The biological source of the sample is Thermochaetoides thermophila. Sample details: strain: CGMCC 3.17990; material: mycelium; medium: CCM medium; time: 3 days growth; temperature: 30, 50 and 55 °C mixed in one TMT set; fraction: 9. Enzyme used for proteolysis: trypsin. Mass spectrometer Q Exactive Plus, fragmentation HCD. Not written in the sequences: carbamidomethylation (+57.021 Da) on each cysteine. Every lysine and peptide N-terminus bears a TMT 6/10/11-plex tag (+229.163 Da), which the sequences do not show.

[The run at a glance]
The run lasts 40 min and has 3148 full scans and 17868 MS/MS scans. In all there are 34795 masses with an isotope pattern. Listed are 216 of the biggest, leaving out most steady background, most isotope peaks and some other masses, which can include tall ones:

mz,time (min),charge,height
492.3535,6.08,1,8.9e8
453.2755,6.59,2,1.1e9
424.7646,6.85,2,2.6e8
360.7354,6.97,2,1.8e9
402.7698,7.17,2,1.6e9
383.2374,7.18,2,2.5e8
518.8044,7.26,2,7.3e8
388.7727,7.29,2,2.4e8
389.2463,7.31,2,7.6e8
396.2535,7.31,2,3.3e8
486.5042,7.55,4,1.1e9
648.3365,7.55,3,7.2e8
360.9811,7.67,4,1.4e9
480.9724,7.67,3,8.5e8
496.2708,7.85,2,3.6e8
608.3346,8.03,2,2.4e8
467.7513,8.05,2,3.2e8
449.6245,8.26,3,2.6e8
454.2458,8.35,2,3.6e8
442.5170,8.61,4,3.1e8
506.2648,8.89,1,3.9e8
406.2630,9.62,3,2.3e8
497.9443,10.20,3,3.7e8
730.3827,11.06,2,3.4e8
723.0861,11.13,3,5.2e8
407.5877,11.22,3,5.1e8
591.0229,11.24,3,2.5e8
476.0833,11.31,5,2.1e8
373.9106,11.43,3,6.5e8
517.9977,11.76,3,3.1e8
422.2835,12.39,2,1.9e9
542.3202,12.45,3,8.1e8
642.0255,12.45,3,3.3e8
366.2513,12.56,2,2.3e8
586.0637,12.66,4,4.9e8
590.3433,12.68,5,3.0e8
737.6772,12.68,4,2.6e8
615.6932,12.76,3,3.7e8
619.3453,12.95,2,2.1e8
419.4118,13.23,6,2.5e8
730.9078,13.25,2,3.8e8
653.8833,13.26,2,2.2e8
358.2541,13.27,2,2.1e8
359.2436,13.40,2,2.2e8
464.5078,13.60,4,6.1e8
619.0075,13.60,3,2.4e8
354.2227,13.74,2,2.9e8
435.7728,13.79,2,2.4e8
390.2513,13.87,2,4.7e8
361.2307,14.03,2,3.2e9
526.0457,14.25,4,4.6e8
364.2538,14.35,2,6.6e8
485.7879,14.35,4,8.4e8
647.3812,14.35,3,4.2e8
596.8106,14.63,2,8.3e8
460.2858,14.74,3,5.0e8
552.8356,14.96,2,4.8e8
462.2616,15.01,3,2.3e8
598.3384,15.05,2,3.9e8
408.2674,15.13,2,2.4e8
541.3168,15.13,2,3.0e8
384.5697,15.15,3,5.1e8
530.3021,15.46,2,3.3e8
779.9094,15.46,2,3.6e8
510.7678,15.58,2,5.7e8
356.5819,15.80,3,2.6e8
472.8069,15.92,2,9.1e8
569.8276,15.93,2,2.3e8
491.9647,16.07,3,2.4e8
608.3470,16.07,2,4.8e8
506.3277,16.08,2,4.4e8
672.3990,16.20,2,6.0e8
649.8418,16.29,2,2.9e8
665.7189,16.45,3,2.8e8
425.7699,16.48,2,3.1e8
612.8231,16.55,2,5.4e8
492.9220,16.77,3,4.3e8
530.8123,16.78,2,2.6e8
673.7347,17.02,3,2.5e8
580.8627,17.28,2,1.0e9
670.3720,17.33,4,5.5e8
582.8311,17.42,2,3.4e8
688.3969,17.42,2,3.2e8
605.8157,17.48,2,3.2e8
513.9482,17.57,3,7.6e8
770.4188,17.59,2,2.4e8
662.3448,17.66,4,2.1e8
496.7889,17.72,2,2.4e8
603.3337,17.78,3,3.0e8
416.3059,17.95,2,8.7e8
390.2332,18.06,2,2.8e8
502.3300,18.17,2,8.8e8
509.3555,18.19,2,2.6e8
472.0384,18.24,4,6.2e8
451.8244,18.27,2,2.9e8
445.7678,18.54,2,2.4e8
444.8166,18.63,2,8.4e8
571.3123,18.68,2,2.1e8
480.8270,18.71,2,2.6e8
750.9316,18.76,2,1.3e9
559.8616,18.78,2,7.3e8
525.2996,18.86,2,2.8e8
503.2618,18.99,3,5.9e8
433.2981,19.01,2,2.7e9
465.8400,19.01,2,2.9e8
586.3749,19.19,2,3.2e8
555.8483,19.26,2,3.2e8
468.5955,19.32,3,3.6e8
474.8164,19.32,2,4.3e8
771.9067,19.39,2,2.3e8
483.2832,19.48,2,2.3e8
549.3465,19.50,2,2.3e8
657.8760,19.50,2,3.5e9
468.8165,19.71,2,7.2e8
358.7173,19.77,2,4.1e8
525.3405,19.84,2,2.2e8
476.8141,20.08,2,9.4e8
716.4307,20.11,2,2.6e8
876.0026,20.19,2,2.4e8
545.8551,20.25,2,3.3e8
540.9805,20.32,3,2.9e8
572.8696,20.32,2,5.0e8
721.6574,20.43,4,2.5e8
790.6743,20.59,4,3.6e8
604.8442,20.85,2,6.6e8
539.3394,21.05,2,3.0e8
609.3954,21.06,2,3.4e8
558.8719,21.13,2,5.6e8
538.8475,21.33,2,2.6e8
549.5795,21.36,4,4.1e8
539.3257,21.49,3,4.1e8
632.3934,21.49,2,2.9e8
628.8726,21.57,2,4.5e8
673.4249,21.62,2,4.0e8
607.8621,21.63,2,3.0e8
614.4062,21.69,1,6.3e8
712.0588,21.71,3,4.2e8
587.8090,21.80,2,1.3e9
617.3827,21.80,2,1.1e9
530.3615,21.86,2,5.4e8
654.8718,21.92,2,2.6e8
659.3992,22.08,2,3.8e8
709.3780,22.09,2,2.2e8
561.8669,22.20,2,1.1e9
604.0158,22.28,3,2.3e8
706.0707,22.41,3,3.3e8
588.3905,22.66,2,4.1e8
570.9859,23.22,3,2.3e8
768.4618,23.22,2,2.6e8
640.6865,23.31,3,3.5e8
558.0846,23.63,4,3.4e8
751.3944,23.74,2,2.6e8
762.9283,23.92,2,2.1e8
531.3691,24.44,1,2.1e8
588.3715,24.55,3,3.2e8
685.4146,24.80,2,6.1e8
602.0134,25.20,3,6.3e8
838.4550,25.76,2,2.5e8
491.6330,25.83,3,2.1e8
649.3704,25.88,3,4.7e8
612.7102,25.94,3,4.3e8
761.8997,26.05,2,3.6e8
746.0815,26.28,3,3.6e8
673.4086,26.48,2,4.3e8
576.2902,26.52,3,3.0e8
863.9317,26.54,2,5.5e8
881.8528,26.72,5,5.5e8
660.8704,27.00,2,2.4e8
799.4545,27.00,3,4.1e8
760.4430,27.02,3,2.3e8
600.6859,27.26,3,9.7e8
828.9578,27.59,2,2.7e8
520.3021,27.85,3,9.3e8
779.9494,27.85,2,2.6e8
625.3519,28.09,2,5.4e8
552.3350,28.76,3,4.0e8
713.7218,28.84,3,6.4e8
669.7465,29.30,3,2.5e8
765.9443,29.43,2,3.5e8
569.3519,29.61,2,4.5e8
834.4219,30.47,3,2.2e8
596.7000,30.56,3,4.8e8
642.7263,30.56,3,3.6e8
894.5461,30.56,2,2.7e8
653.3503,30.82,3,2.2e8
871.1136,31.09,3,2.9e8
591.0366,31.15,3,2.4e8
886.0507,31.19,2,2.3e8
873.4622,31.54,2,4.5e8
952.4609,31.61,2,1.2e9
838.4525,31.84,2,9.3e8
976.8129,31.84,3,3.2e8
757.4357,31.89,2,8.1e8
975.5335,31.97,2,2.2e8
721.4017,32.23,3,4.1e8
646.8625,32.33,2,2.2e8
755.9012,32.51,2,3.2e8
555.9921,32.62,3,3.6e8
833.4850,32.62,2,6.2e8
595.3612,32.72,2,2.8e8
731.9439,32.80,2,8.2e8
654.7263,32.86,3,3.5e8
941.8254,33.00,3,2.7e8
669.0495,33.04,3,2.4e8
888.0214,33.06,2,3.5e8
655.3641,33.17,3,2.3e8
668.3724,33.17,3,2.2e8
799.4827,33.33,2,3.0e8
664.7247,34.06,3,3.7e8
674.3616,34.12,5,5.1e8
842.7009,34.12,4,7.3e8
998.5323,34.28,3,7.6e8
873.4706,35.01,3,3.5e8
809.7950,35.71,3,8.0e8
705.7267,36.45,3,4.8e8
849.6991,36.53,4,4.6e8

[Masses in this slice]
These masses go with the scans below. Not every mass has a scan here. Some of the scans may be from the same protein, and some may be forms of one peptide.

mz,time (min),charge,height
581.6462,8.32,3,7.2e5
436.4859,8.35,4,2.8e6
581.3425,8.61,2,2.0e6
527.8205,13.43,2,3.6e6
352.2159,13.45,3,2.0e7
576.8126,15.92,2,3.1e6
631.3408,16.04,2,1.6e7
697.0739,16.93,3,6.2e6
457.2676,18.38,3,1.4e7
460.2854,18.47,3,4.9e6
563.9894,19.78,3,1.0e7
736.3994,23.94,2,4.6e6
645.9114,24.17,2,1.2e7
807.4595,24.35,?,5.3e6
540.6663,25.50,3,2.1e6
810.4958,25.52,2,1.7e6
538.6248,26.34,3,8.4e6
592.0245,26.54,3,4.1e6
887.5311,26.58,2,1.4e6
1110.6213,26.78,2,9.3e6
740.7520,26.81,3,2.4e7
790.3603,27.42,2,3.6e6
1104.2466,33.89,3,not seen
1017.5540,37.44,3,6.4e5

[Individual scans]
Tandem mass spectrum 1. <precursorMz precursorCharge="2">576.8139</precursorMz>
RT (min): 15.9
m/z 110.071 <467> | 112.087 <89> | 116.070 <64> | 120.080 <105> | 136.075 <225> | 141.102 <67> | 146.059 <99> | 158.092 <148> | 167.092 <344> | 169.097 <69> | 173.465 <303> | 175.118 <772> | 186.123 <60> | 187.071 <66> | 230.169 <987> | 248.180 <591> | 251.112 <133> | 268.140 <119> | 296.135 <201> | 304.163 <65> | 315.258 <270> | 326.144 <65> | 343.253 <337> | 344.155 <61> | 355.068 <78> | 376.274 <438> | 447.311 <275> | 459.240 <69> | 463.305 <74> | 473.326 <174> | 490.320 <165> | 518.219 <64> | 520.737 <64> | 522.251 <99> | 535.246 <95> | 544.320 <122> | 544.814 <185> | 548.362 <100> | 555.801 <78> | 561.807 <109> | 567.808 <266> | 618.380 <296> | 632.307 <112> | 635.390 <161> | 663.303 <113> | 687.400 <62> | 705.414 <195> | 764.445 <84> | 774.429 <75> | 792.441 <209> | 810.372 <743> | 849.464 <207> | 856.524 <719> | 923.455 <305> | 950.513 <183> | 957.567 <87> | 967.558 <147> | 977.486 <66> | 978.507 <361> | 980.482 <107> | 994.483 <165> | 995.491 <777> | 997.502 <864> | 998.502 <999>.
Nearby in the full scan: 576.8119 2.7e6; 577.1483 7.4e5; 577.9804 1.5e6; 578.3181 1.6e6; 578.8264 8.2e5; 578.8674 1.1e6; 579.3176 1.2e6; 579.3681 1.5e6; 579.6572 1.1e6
Best candidate: IFQSSGER [99%]
From: Methyltransferase-like protein (CTHT_0002070, G0RZ85, Chaetomium thermophilum)
Explained peaks: 112.087: Imm-R-NH3; 120.080: Imm-F; 158.092: y1-NH3; 175.118: y1; 230.169: intact tag; 304.163: y2; 315.258: a1; 343.253: b1; 344.155: y3-NH3; 490.320: b2; 518.219: y5-NH3; 535.246: y5; 567.808: prec-H2O 2+; 618.380: b3; 663.303: y6; 687.400: b4-H2O; 705.414: b4; 764.445: a5; 774.429: b5-H2O; 792.441: b5; 810.372: y7; 849.464: b6; 950.513: a7; 978.507: b7

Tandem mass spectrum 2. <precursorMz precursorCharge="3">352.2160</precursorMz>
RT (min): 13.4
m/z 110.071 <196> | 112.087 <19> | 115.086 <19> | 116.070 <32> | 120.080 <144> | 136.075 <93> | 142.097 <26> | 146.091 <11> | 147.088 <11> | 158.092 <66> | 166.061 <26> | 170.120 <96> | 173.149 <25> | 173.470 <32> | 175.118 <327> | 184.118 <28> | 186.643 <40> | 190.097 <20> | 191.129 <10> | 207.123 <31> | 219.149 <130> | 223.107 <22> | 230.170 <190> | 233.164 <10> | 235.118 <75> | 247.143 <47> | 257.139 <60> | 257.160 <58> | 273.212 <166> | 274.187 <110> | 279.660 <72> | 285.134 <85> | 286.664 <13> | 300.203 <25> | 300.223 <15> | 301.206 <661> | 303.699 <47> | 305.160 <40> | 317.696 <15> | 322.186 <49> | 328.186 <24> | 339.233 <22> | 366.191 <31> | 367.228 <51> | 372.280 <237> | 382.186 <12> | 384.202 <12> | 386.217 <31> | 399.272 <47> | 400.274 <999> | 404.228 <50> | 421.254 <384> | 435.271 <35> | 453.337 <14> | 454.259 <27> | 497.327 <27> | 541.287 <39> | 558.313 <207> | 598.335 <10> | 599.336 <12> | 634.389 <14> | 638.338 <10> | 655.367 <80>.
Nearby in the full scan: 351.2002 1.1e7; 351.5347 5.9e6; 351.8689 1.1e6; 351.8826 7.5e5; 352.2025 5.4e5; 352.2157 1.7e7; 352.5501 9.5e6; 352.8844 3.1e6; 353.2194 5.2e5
Best candidate: AVPHFVR [99%]
From: Clavaminate synthase-like protein (CTHT_0054980, G0SBW0, Chaetomium thermophilum)
Explained peaks: 110.071: Imm-H; 112.087: Imm-R-NH3; 120.080: Imm-F; 158.092: y1-NH3; 175.118: y1; 207.123: int(PH-CO); 219.149: int(FV-CO); 230.170: intact tag; 235.118: int(PH); 247.143: int(FV); 257.139: int(HF-CO); 257.160: y2-NH3; 273.212: a1; 274.187: y2; 279.660: y4 2+; 285.134: int(HF); 301.206: b1; 317.696: b4 2+; 328.186: y5 2+; 372.280: a2; 382.186: int(PHF); 384.202: int(HFV); 400.274: b2; 404.228: y3-NH3; 421.254: y3; 497.327: b3; 541.287: y4-NH3; 558.313: y4; 634.389: b4; 638.338: y5-NH3; 655.367: y5

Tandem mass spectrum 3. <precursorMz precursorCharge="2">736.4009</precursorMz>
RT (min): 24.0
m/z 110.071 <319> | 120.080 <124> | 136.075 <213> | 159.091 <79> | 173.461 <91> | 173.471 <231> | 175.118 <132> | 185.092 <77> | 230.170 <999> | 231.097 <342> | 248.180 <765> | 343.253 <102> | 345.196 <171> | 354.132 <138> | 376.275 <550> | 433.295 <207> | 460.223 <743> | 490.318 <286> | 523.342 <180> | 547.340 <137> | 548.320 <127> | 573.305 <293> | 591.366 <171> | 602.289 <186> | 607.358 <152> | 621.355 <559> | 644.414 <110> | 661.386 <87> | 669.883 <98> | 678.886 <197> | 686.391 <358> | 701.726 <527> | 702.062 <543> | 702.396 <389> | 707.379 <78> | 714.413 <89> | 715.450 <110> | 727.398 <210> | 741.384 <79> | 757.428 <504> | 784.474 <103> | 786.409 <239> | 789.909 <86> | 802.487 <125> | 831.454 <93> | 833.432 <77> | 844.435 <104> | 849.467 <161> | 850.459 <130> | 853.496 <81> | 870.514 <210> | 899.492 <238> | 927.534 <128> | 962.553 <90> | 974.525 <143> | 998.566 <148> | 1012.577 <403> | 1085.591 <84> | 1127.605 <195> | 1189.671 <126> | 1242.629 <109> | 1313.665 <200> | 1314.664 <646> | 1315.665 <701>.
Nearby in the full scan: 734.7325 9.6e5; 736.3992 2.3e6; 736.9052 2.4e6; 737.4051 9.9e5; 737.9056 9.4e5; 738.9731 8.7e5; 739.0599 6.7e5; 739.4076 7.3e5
Best candidate: DDILALGASRPD [99%]
From: Uncharacterized protein (CTHT_0000280, G0RXT1, Chaetomium thermophilum)
Explained peaks: 230.170: intact tag; 231.097: y2; 345.196: b1; 460.223: b2; 573.305: b3; 602.289: y6; 621.355: b10 2+; 669.883: b11 2+; 686.391: b4; 727.398: prec-H2O 2+; 757.428: b5; 786.409: y8; 870.514: b6; 899.492: y9; 927.534: b7; 998.566: b8; 1012.577: y10; 1127.605: y11

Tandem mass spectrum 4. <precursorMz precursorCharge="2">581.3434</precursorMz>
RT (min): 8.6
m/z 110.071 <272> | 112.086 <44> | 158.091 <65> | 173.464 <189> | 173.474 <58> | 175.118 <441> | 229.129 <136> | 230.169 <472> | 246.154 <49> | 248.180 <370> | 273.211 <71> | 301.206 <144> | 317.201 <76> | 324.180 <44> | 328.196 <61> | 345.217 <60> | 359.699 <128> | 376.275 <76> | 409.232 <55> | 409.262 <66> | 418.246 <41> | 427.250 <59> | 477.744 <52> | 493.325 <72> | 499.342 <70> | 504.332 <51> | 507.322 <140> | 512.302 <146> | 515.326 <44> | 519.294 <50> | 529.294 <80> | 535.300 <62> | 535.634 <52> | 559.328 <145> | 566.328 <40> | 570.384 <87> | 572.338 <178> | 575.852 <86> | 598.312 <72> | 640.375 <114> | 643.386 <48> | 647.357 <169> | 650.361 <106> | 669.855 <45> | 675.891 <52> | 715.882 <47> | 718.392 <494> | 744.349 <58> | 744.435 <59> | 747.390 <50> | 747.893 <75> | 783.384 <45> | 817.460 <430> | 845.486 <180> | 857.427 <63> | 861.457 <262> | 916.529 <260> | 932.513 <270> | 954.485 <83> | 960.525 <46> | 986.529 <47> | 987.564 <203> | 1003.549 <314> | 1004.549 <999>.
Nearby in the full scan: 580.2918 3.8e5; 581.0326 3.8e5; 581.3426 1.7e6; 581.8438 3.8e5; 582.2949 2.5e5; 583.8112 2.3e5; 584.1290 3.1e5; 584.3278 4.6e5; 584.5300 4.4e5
Best candidate: STTQAVVAR [99%]
From: Cytochrome c oxidase subunit 8, mitochondrial (CTHT_0001920, G0RZ71, Chaetomium thermophilum)
Explained peaks: 112.086: Imm-R-NH3; 158.091: y1-NH3; 175.118: y1; 229.129: y2-NH3; 230.169: intact tag; 246.154: y2; 317.201: b1; 328.196: y3-NH3; 418.246: b2; 515.326: y5; 519.294: b3; 572.338: prec-H2O 2+; 643.386: y6; 647.357: b4; 718.392: b5; 744.435: y7; 817.460: b6; 845.486: y8; 916.529: b7; 987.564: b8

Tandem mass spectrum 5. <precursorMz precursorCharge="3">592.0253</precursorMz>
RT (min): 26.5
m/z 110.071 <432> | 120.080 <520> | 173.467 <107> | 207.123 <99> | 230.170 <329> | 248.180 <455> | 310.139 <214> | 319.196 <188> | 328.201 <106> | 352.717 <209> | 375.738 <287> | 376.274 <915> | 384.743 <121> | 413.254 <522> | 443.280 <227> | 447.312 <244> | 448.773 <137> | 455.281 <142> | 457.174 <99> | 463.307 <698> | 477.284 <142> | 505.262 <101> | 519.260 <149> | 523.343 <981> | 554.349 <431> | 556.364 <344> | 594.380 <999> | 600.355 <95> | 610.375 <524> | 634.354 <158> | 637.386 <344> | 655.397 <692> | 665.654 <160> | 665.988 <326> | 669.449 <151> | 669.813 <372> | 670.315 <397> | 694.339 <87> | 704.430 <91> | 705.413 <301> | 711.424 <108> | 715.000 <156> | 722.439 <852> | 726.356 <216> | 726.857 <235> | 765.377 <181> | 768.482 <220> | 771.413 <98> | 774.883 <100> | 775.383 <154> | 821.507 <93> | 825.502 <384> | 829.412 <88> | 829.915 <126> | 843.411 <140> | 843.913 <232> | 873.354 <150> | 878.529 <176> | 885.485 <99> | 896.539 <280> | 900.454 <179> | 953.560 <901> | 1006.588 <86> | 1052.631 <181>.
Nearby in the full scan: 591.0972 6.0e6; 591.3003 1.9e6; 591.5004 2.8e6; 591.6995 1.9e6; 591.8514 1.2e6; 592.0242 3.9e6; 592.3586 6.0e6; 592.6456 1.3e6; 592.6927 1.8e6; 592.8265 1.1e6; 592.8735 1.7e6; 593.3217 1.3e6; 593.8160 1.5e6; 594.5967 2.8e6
Best candidate: GPAVTLGAGVQAFK [99%]
From: FAD-binding PCMH-type domain-containing protein (CTHT_0069200, G0SH96, Chaetomium thermophilum)
Explained peaks: 120.080: Imm-F; 230.170: intact tag; 376.274: y1; 455.281: b3; 523.343: y2; 554.349: b4; 594.380: y3; 637.386: b5-H2O; 655.397: b5; 704.430: y4-H2O; 705.413: y4-NH3; 722.439: y4; 768.482: b6; 821.507: y5; 825.502: b7; 878.529: y6; 896.539: b8; 953.560: b9; 1006.588: y8; 1052.631: b10

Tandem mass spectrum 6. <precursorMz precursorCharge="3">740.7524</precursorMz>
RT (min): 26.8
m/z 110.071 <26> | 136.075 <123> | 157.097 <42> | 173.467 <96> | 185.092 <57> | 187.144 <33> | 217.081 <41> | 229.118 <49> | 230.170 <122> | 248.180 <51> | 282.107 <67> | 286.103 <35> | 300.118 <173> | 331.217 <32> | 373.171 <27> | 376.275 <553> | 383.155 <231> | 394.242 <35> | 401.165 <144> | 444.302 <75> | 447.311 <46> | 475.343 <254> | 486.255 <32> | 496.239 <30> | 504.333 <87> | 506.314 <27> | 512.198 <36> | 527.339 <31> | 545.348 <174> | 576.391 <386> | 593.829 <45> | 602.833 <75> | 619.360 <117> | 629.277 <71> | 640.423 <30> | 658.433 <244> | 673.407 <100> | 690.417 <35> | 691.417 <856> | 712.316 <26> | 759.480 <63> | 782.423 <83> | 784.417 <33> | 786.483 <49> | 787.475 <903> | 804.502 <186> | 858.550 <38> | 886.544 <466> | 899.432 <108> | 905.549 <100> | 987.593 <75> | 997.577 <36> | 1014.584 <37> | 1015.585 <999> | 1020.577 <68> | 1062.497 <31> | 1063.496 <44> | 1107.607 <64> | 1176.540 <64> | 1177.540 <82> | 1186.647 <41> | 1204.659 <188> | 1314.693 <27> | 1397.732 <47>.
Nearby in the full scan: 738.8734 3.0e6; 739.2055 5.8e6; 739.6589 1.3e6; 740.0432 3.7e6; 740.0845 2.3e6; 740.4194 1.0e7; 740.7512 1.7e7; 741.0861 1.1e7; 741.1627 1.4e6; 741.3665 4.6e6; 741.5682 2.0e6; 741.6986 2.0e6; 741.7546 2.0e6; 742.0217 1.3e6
Best candidate: TITLEVEPSDTIDTVK isolated at M+1 [99%]
From: 40S ribosomal protein S27a-like protein (CTHT_0018840, G0S2X5, Chaetomium thermophilum)
Explained peaks: 157.097: int(PS-CO); 185.092: int(PS); 217.081: int(DT); 229.118: int(EV); 230.170: intact tag; 282.107: int(PSD-H2O); 300.118: int(PSD); 331.217: b1; 376.275: y1; 394.242: y5-NH3 2+; 401.165: int(PSDT); 444.302: b2; 475.343: y2; 527.339: b3-H2O; 545.348: b3; 576.391: y3; 593.829: y9-H2O 2+; 602.833: y9 2+; 629.277: int(PSDTID); 640.423: b4-H2O; 658.433: b4; 673.407: y4-H2O; 691.417: y4; 759.480: a5; 786.483: y5-H2O; 787.475: b5; 804.502: y5; 858.550: a6; 886.544: b6; 905.549: y6; 987.593: a7; 997.577: b7-H2O; 1015.585: b7; 1020.577: y7; 1107.607: y8; 1186.647: y9-H2O; 1204.659: y9; 1314.693: b10; 1397.732: b11-H2O

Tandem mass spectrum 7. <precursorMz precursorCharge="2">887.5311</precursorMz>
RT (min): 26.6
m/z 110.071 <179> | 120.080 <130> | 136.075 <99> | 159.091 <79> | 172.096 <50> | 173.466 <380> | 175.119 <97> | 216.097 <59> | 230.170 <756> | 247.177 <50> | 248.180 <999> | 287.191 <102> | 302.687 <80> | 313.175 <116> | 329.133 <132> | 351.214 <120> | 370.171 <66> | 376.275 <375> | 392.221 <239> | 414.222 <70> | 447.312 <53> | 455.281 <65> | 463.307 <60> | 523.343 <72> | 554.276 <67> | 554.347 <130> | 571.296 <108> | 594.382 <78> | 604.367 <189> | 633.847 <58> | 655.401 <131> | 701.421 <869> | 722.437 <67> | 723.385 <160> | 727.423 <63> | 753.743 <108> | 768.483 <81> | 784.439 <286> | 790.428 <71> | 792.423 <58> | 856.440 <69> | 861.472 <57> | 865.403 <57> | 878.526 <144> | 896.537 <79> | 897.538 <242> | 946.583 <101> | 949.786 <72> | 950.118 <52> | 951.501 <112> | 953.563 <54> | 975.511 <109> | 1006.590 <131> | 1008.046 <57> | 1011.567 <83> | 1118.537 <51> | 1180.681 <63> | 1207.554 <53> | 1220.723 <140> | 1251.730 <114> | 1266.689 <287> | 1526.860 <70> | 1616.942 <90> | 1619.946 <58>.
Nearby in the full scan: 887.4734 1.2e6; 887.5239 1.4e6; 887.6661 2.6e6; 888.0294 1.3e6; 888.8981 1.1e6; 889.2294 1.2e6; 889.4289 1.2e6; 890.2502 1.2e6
Same neutral mass as scan 5, at another charge and at about the same time. Recurring here: scan 5's b8, b9, y1, y2, y3, y4, y6 and y8.
Best candidate: GPAVTLGAGVQAFK [99%]
From: FAD-binding PCMH-type domain-containing protein (CTHT_0069200, G0SH96, Chaetomium thermophilum)
Explained peaks: 120.080: Imm-F; 230.170: intact tag; 287.191: b1; 376.275: y1; 455.281: b3; 523.343: y2; 554.347: b4; 594.382: y3; 655.401: b5; 722.437: y4; 768.483: b6; 878.526: y6; 896.537: b8; 953.563: b9; 1006.590: y8; 1180.681: b11; 1220.723: y10; 1251.730: b12

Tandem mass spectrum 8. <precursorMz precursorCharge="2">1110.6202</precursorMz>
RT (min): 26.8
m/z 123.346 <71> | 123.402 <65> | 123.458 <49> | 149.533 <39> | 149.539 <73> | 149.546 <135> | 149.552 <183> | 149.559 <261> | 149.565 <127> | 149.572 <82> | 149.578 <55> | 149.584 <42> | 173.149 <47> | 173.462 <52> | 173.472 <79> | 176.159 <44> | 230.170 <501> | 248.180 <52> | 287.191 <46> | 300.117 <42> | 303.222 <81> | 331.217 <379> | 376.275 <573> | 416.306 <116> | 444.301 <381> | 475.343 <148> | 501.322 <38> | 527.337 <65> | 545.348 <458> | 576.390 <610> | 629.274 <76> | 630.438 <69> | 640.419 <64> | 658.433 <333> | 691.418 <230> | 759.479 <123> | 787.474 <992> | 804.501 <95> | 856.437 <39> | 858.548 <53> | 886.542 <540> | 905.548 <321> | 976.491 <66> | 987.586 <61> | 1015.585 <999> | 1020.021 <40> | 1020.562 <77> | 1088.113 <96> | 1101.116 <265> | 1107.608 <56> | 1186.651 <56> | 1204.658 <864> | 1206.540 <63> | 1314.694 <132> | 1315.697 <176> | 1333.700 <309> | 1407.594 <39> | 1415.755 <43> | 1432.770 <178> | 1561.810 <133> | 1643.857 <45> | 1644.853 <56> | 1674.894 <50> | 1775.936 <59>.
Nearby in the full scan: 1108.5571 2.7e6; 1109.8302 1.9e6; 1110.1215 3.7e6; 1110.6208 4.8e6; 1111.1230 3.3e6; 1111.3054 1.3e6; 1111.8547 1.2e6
Best candidate: TITLEVEPSDTIDTVK isolated at M+1 [99%]
From: 40S ribosomal protein S27a-like protein (CTHT_0018840, G0S2X5, Chaetomium thermophilum)
Explained peaks: 230.170: intact tag; 300.117: int(PSD); 303.222: a1; 331.217: b1; 376.275: y1; 416.306: a2; 444.301: b2; 475.343: y2; 527.337: b3-H2O; 545.348: b3; 576.390: y3; 629.274: int(PSDTID); 630.438: a4; 640.419: b4-H2O; 658.433: b4; 691.418: y4; 759.479: a5; 787.474: b5; 804.501: y5; 858.548: a6; 886.542: b6; 905.548: y6; 987.586: a7; 1015.585: b7; 1101.116: prec-H2O 2+; 1107.608: y8; 1186.651: y9-H2O; 1204.658: y9; 1314.694: b10; 1315.697: y10-H2O; 1333.700: y10; 1415.755: b11; 1432.770: y11; 1561.810: y12; 1643.857: b13; 1644.853: b13 13C; 1674.894: y13; 1775.936: y14

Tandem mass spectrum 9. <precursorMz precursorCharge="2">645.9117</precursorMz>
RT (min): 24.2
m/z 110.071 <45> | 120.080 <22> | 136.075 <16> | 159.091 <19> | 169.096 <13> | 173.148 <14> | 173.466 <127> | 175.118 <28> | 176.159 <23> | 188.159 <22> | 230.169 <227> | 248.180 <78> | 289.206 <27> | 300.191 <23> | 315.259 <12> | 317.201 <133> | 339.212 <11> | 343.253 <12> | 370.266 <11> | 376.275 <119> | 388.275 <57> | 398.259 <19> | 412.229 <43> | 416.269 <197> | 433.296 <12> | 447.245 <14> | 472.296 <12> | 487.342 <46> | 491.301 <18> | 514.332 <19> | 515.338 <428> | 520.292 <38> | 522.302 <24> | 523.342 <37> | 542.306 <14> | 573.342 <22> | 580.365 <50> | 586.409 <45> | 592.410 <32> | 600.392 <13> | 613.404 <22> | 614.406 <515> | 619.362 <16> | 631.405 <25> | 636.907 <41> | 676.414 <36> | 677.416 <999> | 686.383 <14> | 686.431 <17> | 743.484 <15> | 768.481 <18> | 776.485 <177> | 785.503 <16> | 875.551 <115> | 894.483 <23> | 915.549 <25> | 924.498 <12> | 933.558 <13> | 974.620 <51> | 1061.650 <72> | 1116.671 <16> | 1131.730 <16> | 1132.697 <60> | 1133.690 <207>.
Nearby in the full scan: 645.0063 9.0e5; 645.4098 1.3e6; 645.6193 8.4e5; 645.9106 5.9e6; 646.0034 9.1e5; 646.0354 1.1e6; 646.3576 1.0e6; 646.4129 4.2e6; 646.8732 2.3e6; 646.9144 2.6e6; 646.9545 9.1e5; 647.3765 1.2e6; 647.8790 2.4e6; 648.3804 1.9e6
Best candidate: SVVVPGFK [99%]
From: FAD-binding PCMH-type domain-containing protein (CTHT_0069200, G0SH96, Chaetomium thermophilum)
Explained peaks: 120.080: Imm-F; 230.169: intact tag; 289.206: a1; 317.201: b1; 339.212: y4 2+; 376.275: y1; 388.275: a2; 398.259: b2-H2O; 416.269: b2; 487.342: a3; 515.338: b3; 523.342: y2; 580.365: y3; 586.409: a4; 614.406: b4; 636.907: prec-H2O 2+; 677.416: y4; 768.481: b6; 776.485: y5; 875.551: y6; 915.549: b7; 974.620: y7

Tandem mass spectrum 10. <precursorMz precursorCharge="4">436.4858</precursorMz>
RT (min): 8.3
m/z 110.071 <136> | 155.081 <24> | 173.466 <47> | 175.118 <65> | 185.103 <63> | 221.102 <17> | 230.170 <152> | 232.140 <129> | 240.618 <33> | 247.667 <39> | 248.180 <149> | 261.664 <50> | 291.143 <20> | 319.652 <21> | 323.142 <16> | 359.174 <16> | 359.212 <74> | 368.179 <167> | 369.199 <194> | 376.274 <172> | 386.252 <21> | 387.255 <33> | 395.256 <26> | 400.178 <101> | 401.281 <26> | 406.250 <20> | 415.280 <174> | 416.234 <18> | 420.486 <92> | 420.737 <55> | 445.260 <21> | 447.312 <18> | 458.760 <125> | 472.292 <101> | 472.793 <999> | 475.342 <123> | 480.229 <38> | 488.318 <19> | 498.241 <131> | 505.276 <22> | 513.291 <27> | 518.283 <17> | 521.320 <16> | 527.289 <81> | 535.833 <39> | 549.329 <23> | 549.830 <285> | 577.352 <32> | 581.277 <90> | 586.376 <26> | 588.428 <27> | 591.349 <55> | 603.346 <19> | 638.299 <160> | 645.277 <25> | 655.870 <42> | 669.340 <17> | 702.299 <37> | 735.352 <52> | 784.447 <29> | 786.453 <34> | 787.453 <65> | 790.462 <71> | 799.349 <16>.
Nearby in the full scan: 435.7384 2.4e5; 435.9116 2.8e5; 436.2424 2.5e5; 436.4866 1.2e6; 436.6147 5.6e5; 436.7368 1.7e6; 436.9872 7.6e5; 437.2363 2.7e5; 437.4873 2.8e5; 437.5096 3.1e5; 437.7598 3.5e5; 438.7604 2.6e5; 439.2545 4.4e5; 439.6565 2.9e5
Best candidate: ELKDPGM(ox)EHGR [99%]
From: DUF3500 domain-containing protein (CTHT_0059850, G0SEV6, Chaetomium thermophilum)
Explained peaks: 110.071: Imm-H; 155.081: int(PG); 175.118: y1; 185.103: y3 2+; 230.170: intact tag; 232.140: y2; 240.618: y4-H2O 2+; 291.143: y5-CH4SO 2+; 323.142: y5 2+; 359.212: b1; 368.179: y7-CH4SO 2+; 369.199: y3; 400.178: y7 2+; 415.280: b3 2+; 420.486: prec-CH4SO 4+; 420.737: prec-CH4SO 4+ 13C; 472.292: b2; 472.793: b4 2+; 480.229: y4-H2O; 498.241: y4; 521.320: b5 2+; 549.830: b6 2+; 581.277: y5-CH4SO; 586.376: int(LKD); 638.299: y6-CH4SO; 645.277: y5; 702.299: y6; 735.352: y7-CH4SO; 799.349: y7

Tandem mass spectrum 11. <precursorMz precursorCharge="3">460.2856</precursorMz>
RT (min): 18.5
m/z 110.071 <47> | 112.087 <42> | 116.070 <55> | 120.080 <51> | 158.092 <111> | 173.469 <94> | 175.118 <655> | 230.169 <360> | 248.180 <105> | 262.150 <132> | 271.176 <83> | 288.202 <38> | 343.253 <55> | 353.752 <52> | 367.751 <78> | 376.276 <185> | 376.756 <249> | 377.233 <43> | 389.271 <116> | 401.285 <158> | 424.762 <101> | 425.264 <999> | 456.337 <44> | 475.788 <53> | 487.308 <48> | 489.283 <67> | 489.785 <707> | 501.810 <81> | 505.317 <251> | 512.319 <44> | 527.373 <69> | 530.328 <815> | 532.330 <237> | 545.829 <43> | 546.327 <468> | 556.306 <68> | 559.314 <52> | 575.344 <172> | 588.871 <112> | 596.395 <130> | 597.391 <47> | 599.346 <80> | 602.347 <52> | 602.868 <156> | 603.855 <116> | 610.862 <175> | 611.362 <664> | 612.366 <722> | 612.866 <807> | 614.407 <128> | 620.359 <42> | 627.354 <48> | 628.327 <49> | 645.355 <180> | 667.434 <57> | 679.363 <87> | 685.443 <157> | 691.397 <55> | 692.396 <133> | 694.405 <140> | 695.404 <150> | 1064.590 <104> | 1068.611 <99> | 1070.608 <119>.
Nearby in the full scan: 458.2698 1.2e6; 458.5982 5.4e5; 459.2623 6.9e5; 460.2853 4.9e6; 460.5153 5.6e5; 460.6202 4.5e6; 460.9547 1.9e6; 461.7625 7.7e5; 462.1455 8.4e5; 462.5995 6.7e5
Best candidate: FKN(deam)ELIR [95%] or FKN(deam)EIIR [5%]
These differ only by I and L, which have the same mass.
From: Eukaryotic translation initiation factor 2 subunit gamma (CTHT_0054370, G0SBQ1, Chaetomium thermophilum)
Explained peaks (first sequence): 112.087: Imm-R-NH3; 120.080: Imm-F; 158.092: y1-NH3; 175.118: y1; 230.169: intact tag; 271.176: y2-NH3; 288.202: y2; 367.751: b2 2+; 377.233: b1; 401.285: y3; 425.264: b3 2+; 489.785: b4 2+; 501.810: y6 2+; 512.319: y4-H2O; 530.328: y4; 546.327: b5 2+; 602.868: b6 2+; 628.327: y5-NH3; 645.355: y5

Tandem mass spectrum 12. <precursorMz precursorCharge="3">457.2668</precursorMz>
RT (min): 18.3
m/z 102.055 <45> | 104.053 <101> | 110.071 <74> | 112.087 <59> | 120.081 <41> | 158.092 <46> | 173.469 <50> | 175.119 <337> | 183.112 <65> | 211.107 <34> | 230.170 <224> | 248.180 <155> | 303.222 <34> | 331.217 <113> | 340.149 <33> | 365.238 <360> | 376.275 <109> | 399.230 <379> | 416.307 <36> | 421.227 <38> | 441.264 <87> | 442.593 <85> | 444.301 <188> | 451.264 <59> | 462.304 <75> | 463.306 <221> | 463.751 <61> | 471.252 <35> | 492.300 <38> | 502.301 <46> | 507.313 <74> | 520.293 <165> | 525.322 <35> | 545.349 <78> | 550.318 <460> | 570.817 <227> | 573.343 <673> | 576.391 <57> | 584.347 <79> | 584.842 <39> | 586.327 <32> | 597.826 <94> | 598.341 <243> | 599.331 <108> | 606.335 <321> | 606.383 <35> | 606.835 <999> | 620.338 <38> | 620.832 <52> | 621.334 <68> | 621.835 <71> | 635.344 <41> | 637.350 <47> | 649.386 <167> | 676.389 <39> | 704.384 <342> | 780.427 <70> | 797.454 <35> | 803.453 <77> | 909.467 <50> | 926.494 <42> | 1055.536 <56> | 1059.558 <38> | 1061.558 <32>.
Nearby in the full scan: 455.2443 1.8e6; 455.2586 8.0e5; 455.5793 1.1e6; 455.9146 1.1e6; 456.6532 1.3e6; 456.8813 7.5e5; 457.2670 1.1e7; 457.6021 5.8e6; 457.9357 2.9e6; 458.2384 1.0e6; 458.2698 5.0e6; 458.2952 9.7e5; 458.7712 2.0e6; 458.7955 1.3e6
Best candidate: none found

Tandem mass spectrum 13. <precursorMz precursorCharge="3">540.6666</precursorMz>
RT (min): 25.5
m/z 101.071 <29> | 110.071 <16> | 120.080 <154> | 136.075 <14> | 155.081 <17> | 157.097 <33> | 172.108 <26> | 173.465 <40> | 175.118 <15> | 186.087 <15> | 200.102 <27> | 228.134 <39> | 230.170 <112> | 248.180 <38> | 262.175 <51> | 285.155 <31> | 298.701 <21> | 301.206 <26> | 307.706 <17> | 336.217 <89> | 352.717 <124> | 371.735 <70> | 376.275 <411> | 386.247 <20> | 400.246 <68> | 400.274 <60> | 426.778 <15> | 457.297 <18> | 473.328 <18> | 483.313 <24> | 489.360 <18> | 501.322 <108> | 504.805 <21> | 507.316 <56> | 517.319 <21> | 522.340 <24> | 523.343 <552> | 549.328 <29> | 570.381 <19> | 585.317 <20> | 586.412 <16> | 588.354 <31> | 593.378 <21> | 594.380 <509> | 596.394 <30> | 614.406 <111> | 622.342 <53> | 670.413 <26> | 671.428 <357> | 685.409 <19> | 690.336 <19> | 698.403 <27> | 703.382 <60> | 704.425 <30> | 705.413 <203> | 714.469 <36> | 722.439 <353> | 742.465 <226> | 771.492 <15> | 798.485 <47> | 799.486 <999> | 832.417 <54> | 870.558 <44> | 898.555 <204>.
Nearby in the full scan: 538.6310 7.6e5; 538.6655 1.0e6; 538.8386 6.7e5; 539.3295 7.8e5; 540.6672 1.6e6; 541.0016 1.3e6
Relative to scan 7, this peptide measures about 154.07 Da lighter. Recurring here: scan 7's y1, y2, y3 and y4. Moved by the same mass: scan 7's b3 to 301.206 (b1 here), b4 to 400.274 (b2 here), b5 to 501.322 (b3 here), b6 to 614.406 (b4 here), b8 to 742.465 (b6 here).
Best candidate: AVTLGAGVQAFK [99%]
From: FAD-binding PCMH-type domain-containing protein (CTHT_0069200, G0SH96, Chaetomium thermophilum)
Explained peaks: 101.071: Imm-Q; 120.080: Imm-F; 157.097: int(GV); 172.108: int(QA-CO); 186.087: int(GAG); 200.102: int(QA); 228.134: int(VQ); 230.170: intact tag; 262.175: y2 2+; 285.155: int(GVQ); 301.206: b1; 376.275: y1; 400.274: b2; 473.328: a3; 483.313: b3-H2O; 501.322: b3; 523.343: y2; 586.412: a4; 594.380: y3; 596.394: b4-H2O; 614.406: b4; 671.428: b5; 704.425: y4-H2O; 705.413: y4-NH3; 714.469: a6; 722.439: y4; 742.465: b6; 771.492: a7; 799.486: b7; 870.558: a8; 898.555: b8

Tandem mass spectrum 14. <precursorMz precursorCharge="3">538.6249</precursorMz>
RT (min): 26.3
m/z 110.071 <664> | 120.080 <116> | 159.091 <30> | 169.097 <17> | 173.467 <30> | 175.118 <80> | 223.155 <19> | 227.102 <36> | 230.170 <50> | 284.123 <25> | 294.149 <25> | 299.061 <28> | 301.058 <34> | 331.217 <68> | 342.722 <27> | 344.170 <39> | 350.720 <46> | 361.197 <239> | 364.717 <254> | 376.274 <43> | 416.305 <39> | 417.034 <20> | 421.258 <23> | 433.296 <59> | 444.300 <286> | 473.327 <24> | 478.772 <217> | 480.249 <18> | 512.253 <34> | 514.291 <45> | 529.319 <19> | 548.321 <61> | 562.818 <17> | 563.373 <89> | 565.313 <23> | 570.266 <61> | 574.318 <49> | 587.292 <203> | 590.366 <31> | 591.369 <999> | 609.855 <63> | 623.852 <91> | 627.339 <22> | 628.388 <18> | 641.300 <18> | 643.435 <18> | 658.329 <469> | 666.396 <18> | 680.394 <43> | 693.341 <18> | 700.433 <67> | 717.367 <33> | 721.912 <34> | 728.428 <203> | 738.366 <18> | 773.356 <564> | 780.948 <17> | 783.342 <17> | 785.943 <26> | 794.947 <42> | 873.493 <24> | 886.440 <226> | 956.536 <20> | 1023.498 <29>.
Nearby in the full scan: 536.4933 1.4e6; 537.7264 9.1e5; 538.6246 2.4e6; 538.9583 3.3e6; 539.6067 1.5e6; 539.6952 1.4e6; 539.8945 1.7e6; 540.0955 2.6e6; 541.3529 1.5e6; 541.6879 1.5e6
Best candidate: TIFHIDAPEWR [99%]
From: DUF3500 domain-containing protein (CTHT_0059850, G0SEV6, Chaetomium thermophilum)
Explained peaks: 110.071: Imm-H; 120.080: Imm-F; 159.091: Imm-W; 169.097: int(AP); 175.118: y1; 227.102: int(PE); 230.170: intact tag; 284.123: int(DAP); 294.149: y4 2+; 331.217: b1; 344.170: y2-NH3; 361.197: y2; 364.717: b4 2+; 416.305: a2; 421.258: b5 2+; 444.300: b2; 478.772: b6 2+; 512.253: y8 2+; 514.291: b7 2+; 562.818: b8 2+; 563.373: a3; 570.266: y4-NH3; 587.292: y4; 591.369: b3; 627.339: b9 2+; 641.300: y5-NH3; 658.329: y5; 700.433: a4; 728.428: b4; 773.356: y6; 886.440: y7; 956.536: b6; 1023.498: y8

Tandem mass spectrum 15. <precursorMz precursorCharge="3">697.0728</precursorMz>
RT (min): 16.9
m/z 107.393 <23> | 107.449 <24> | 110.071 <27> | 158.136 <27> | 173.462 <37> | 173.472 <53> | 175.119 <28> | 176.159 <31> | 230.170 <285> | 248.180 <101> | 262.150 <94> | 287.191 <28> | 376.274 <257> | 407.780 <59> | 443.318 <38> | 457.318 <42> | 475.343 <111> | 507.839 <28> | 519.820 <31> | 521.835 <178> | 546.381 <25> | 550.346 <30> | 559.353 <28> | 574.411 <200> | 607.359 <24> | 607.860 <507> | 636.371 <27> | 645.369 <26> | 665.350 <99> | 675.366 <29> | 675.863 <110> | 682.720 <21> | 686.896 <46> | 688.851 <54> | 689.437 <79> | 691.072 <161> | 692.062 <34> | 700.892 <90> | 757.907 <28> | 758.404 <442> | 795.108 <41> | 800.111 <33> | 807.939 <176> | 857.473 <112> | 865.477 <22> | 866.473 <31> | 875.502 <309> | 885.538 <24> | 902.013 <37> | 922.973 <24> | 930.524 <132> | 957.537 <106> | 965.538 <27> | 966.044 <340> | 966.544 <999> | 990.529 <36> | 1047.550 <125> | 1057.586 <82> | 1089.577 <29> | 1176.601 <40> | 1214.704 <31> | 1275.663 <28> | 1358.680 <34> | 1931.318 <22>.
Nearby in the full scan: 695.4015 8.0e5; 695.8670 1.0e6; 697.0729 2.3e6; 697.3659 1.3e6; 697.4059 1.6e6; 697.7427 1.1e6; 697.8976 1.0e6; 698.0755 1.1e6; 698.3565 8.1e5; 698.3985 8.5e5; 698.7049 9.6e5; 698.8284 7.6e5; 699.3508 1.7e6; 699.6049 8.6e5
Best candidate: GGLKVEGDGEDVVK [99%]
From: Uncharacterized protein (CTHT_0000280, G0RXT1, Chaetomium thermophilum)
Explained peaks: 230.170: intact tag; 287.191: b1; 376.274: y1; 407.780: b4 2+; 457.318: b5 2+; 475.343: y2; 521.835: b6 2+; 550.346: b7 2+; 574.411: y3; 607.860: b8 2+; 636.371: b9 2+; 689.437: y4; 691.072: prec-H2O 3+; 700.892: b10 2+; 758.404: b11 2+; 807.939: b12 2+; 857.473: b13 2+; 875.502: y6; 902.013: y13 2+; 990.529: y7; 1047.550: y8; 1176.601: y9; 1214.704: b8; 1275.663: y10

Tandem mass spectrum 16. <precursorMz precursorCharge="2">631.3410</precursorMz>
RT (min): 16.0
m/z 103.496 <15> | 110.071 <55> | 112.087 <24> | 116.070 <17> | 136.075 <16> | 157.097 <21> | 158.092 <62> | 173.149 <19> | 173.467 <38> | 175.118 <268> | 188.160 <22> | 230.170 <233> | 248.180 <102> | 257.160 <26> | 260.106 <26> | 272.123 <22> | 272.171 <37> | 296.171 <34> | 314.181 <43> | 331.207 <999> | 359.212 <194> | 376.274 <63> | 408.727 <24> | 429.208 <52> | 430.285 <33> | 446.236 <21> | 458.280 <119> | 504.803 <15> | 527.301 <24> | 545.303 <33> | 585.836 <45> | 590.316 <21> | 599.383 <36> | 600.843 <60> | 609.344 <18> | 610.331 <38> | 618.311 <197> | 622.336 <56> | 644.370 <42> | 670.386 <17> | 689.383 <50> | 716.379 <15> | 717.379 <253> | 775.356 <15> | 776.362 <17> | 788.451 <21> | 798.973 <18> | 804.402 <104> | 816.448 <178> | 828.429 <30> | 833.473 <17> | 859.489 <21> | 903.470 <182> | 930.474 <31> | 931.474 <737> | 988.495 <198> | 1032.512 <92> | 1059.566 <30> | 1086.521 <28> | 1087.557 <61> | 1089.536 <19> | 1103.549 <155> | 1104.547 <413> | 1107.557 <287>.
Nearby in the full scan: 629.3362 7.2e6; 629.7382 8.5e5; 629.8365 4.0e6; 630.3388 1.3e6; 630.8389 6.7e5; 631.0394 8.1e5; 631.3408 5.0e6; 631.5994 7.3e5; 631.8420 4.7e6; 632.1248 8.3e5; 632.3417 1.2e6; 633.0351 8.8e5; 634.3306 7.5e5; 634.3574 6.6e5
Best candidate: EVCVVDGVR [99%]
From: Hydantoin racemase-like protein (CTHT_0041880, G0SAD4, Chaetomium thermophilum)
Explained peaks: 112.087: Imm-R-NH3; 157.097: int(GV); 158.092: y1-NH3; 175.118: y1; 230.170: intact tag; 257.160: y2-NH3; 260.106: int(VC); 272.123: int(VDG); 314.181: y3-NH3; 331.207: y3; 359.212: b1; 429.208: y4-NH3; 430.285: a2; 446.236: y4; 458.280: b2; 545.303: y5; 590.316: a3; 618.311: b3; 622.336: prec-H2O 2+; 644.370: y6; 689.383: a4; 717.379: b4; 788.451: a5; 804.402: y7; 816.448: b5; 903.470: y8; 931.474: b6; 988.495: b7; 1059.566: a8; 1087.557: b8

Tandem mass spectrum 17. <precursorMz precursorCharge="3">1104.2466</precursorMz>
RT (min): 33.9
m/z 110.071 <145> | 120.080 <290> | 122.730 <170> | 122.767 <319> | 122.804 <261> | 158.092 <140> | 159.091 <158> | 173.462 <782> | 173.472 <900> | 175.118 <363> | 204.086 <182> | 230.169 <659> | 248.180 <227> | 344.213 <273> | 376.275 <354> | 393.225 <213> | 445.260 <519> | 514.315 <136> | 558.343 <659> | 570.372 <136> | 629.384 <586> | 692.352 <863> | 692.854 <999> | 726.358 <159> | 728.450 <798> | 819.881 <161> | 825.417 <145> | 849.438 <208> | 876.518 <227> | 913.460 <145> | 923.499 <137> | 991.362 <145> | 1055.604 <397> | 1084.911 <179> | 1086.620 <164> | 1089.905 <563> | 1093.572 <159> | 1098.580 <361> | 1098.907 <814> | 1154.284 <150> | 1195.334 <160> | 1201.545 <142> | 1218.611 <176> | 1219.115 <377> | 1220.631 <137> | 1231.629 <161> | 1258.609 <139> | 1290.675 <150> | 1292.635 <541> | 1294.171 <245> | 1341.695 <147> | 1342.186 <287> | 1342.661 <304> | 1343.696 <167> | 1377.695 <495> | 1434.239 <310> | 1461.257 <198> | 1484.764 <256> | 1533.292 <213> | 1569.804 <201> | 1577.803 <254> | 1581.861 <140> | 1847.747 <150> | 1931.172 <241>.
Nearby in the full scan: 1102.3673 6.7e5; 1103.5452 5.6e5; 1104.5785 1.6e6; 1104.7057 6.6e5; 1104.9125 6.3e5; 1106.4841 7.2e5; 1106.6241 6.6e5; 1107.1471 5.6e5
Best candidate: NTLAVFTQPNLGEVVDRETGLTFGEFAR [90%]
From: Clavaminate synthase-like protein (CTHT_0054980, G0SBW0, Chaetomium thermophilum)
Explained peaks: 120.080: Imm-F; 158.092: y1-NH3; 175.118: y1; 230.169: intact tag; 344.213: b1; 393.225: y3; 445.260: b2; 558.343: b3; 629.384: b4; 692.352: y12 2+; 692.854: y12 2+ 13C; 726.358: y6; 728.450: b5; 913.460: y16 2+; 1086.620: b8-H2O; 1098.580: prec-NH3 3+; 1098.907: prec-NH3 3+ 13C; 1218.611: y22 2+; 1219.115: y22 2+ 13C; 1341.695: y24 2+; 1342.186: y24 2+ 13C; 1533.292: b26 2+

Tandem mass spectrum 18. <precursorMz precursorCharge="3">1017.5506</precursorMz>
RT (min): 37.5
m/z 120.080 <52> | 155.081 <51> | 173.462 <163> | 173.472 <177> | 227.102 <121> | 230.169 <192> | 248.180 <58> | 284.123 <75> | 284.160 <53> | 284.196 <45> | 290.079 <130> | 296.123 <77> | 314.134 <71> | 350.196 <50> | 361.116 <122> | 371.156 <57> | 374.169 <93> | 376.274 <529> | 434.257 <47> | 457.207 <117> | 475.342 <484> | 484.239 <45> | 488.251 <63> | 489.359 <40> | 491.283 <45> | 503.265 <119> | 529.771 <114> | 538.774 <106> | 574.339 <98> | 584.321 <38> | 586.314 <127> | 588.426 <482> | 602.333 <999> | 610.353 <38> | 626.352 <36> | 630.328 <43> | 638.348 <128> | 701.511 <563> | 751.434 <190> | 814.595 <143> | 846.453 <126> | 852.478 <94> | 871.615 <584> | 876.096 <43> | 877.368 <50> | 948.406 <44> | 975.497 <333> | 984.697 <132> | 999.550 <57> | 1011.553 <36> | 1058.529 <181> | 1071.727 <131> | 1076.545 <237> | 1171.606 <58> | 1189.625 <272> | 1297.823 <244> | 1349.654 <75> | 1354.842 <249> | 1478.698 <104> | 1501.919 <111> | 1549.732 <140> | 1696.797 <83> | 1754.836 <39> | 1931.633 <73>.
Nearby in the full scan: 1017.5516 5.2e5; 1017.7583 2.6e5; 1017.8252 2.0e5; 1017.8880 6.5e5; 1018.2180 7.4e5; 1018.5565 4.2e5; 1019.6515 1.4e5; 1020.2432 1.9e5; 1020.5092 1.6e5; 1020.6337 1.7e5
Best candidate: DGTVPFETLCEAFGPESLGILLVK [99%]
From: Clavaminate synthase-like protein (CTHT_0054980, G0SBW0, Chaetomium thermophilum)
Explained peaks: 120.080: Imm-F; 155.081: int(GP); 227.102: int(PE); 230.169: intact tag; 284.123: int(GPE); 284.196: int(LGI); 290.079: int(CE); 296.123: int(PES-H2O); 314.134: int(PES); 361.116: int(CEA); 371.156: int(GPES); 374.169: int(PFE); 376.274: y1; 475.342: y2; 484.239: int(PESLG); 503.265: b3; 574.339: a4; 584.321: b4-H2O; 588.426: y3; 602.333: b4; 701.511: y4; 814.595: y5; 846.453: b6; 871.615: y6; 975.497: b7; 984.697: y7; 1011.553: prec-H2O 3+; 1058.529: b8-H2O; 1071.727: y8; 1076.545: b8; 1171.606: b9-H2O; 1189.625: b9; 1297.823: y10; 1349.654: b10; 1354.842: y11; 1478.698: b11; 1501.919: y12; 1549.732: b12; 1696.797: b13

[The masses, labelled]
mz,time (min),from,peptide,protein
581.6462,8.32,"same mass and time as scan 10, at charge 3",ELKDPGM(ox)EHGR,DUF3500 domain-containing protein (G0SEV6)
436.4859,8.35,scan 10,ELKDPGM(ox)EHGR,DUF3500 domain-containing protein (G0SEV6)
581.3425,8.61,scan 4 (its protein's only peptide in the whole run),STTQAVVAR,"Cytochrome c oxidase subunit 8, mitochondrial (G0RZ71) (rests on one peptide)"
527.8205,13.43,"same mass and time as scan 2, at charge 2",AVPHFVR,Clavaminate synthase-like protein (G0SBW0)
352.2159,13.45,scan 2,AVPHFVR,Clavaminate synthase-like protein (G0SBW0)
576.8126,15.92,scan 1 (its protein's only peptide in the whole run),IFQSSGER,Methyltransferase-like protein (G0RZ85) (rests on one peptide)
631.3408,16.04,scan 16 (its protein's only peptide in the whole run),EVCVVDGVR,Hydantoin racemase-like protein (G0SAD4) (rests on one peptide)
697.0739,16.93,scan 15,GGLKVEGDGEDVVK,Uncharacterized protein (G0RXT1)
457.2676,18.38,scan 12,no label,-
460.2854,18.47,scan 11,FKN(deam)ELIR,Eukaryotic translation initiation factor 2 subunit gamma (G0SBQ1)
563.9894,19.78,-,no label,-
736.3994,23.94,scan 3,DDILALGASRPD,Uncharacterized protein (G0RXT1)
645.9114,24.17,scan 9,SVVVPGFK,FAD-binding PCMH-type domain-containing protein (G0SH96)
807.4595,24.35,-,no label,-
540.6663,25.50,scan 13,AVTLGAGVQAFK,FAD-binding PCMH-type domain-containing protein (G0SH96)
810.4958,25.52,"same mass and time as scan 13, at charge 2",AVTLGAGVQAFK,FAD-binding PCMH-type domain-containing protein (G0SH96)
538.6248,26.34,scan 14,TIFHIDAPEWR,DUF3500 domain-containing protein (G0SEV6)
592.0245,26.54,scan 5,GPAVTLGAGVQAFK,FAD-binding PCMH-type domain-containing protein (G0SH96)
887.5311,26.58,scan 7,GPAVTLGAGVQAFK,FAD-binding PCMH-type domain-containing protein (G0SH96)
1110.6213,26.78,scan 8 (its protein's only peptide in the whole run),TITLEVEPSDTIDTVK isolated at M+1,40S ribosomal protein S27a-like protein (G0S2X5) (rests on one peptide)
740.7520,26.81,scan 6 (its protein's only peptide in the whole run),TITLEVEPSDTIDTVK isolated at M+1,40S ribosomal protein S27a-like protein (G0S2X5) (rests on one peptide)
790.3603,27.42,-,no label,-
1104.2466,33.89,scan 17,NTLAVFTQPNLGEVVDRETGLTFGEFAR,Clavaminate synthase-like protein (G0SBW0)
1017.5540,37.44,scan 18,DGTVPFETLCEAFGPESLGILLVK,Clavaminate synthase-like protein (G0SBW0)

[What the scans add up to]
- Scans 2, 17 and 18: 3 peptides of Clavaminate synthase-like protein (CTHT_0054980, G0SBW0, Chaetomium thermophilum). These scans cover residues 17-40, 327-333 and 347-374 of its 383 residues.
- Scans 3 and 15: 2 peptides of Uncharacterized protein (CTHT_0000280, G0RXT1, Chaetomium thermophilum). These scans cover residues 99-112 and 119-130 of its 147 residues.
- Scans 5, 7, 9 and 13: 3 peptides of FAD-binding PCMH-type domain-containing protein (CTHT_0069200, G0SH96, Chaetomium thermophilum). These scans cover residues 23-30 and 216-229 of its 603 residues.
- Scans 10 and 14: 2 peptides of DUF3500 domain-containing protein (CTHT_0059850, G0SEV6, Chaetomium thermophilum). These scans cover residues 105-115 and 269-279 of its 425 residues.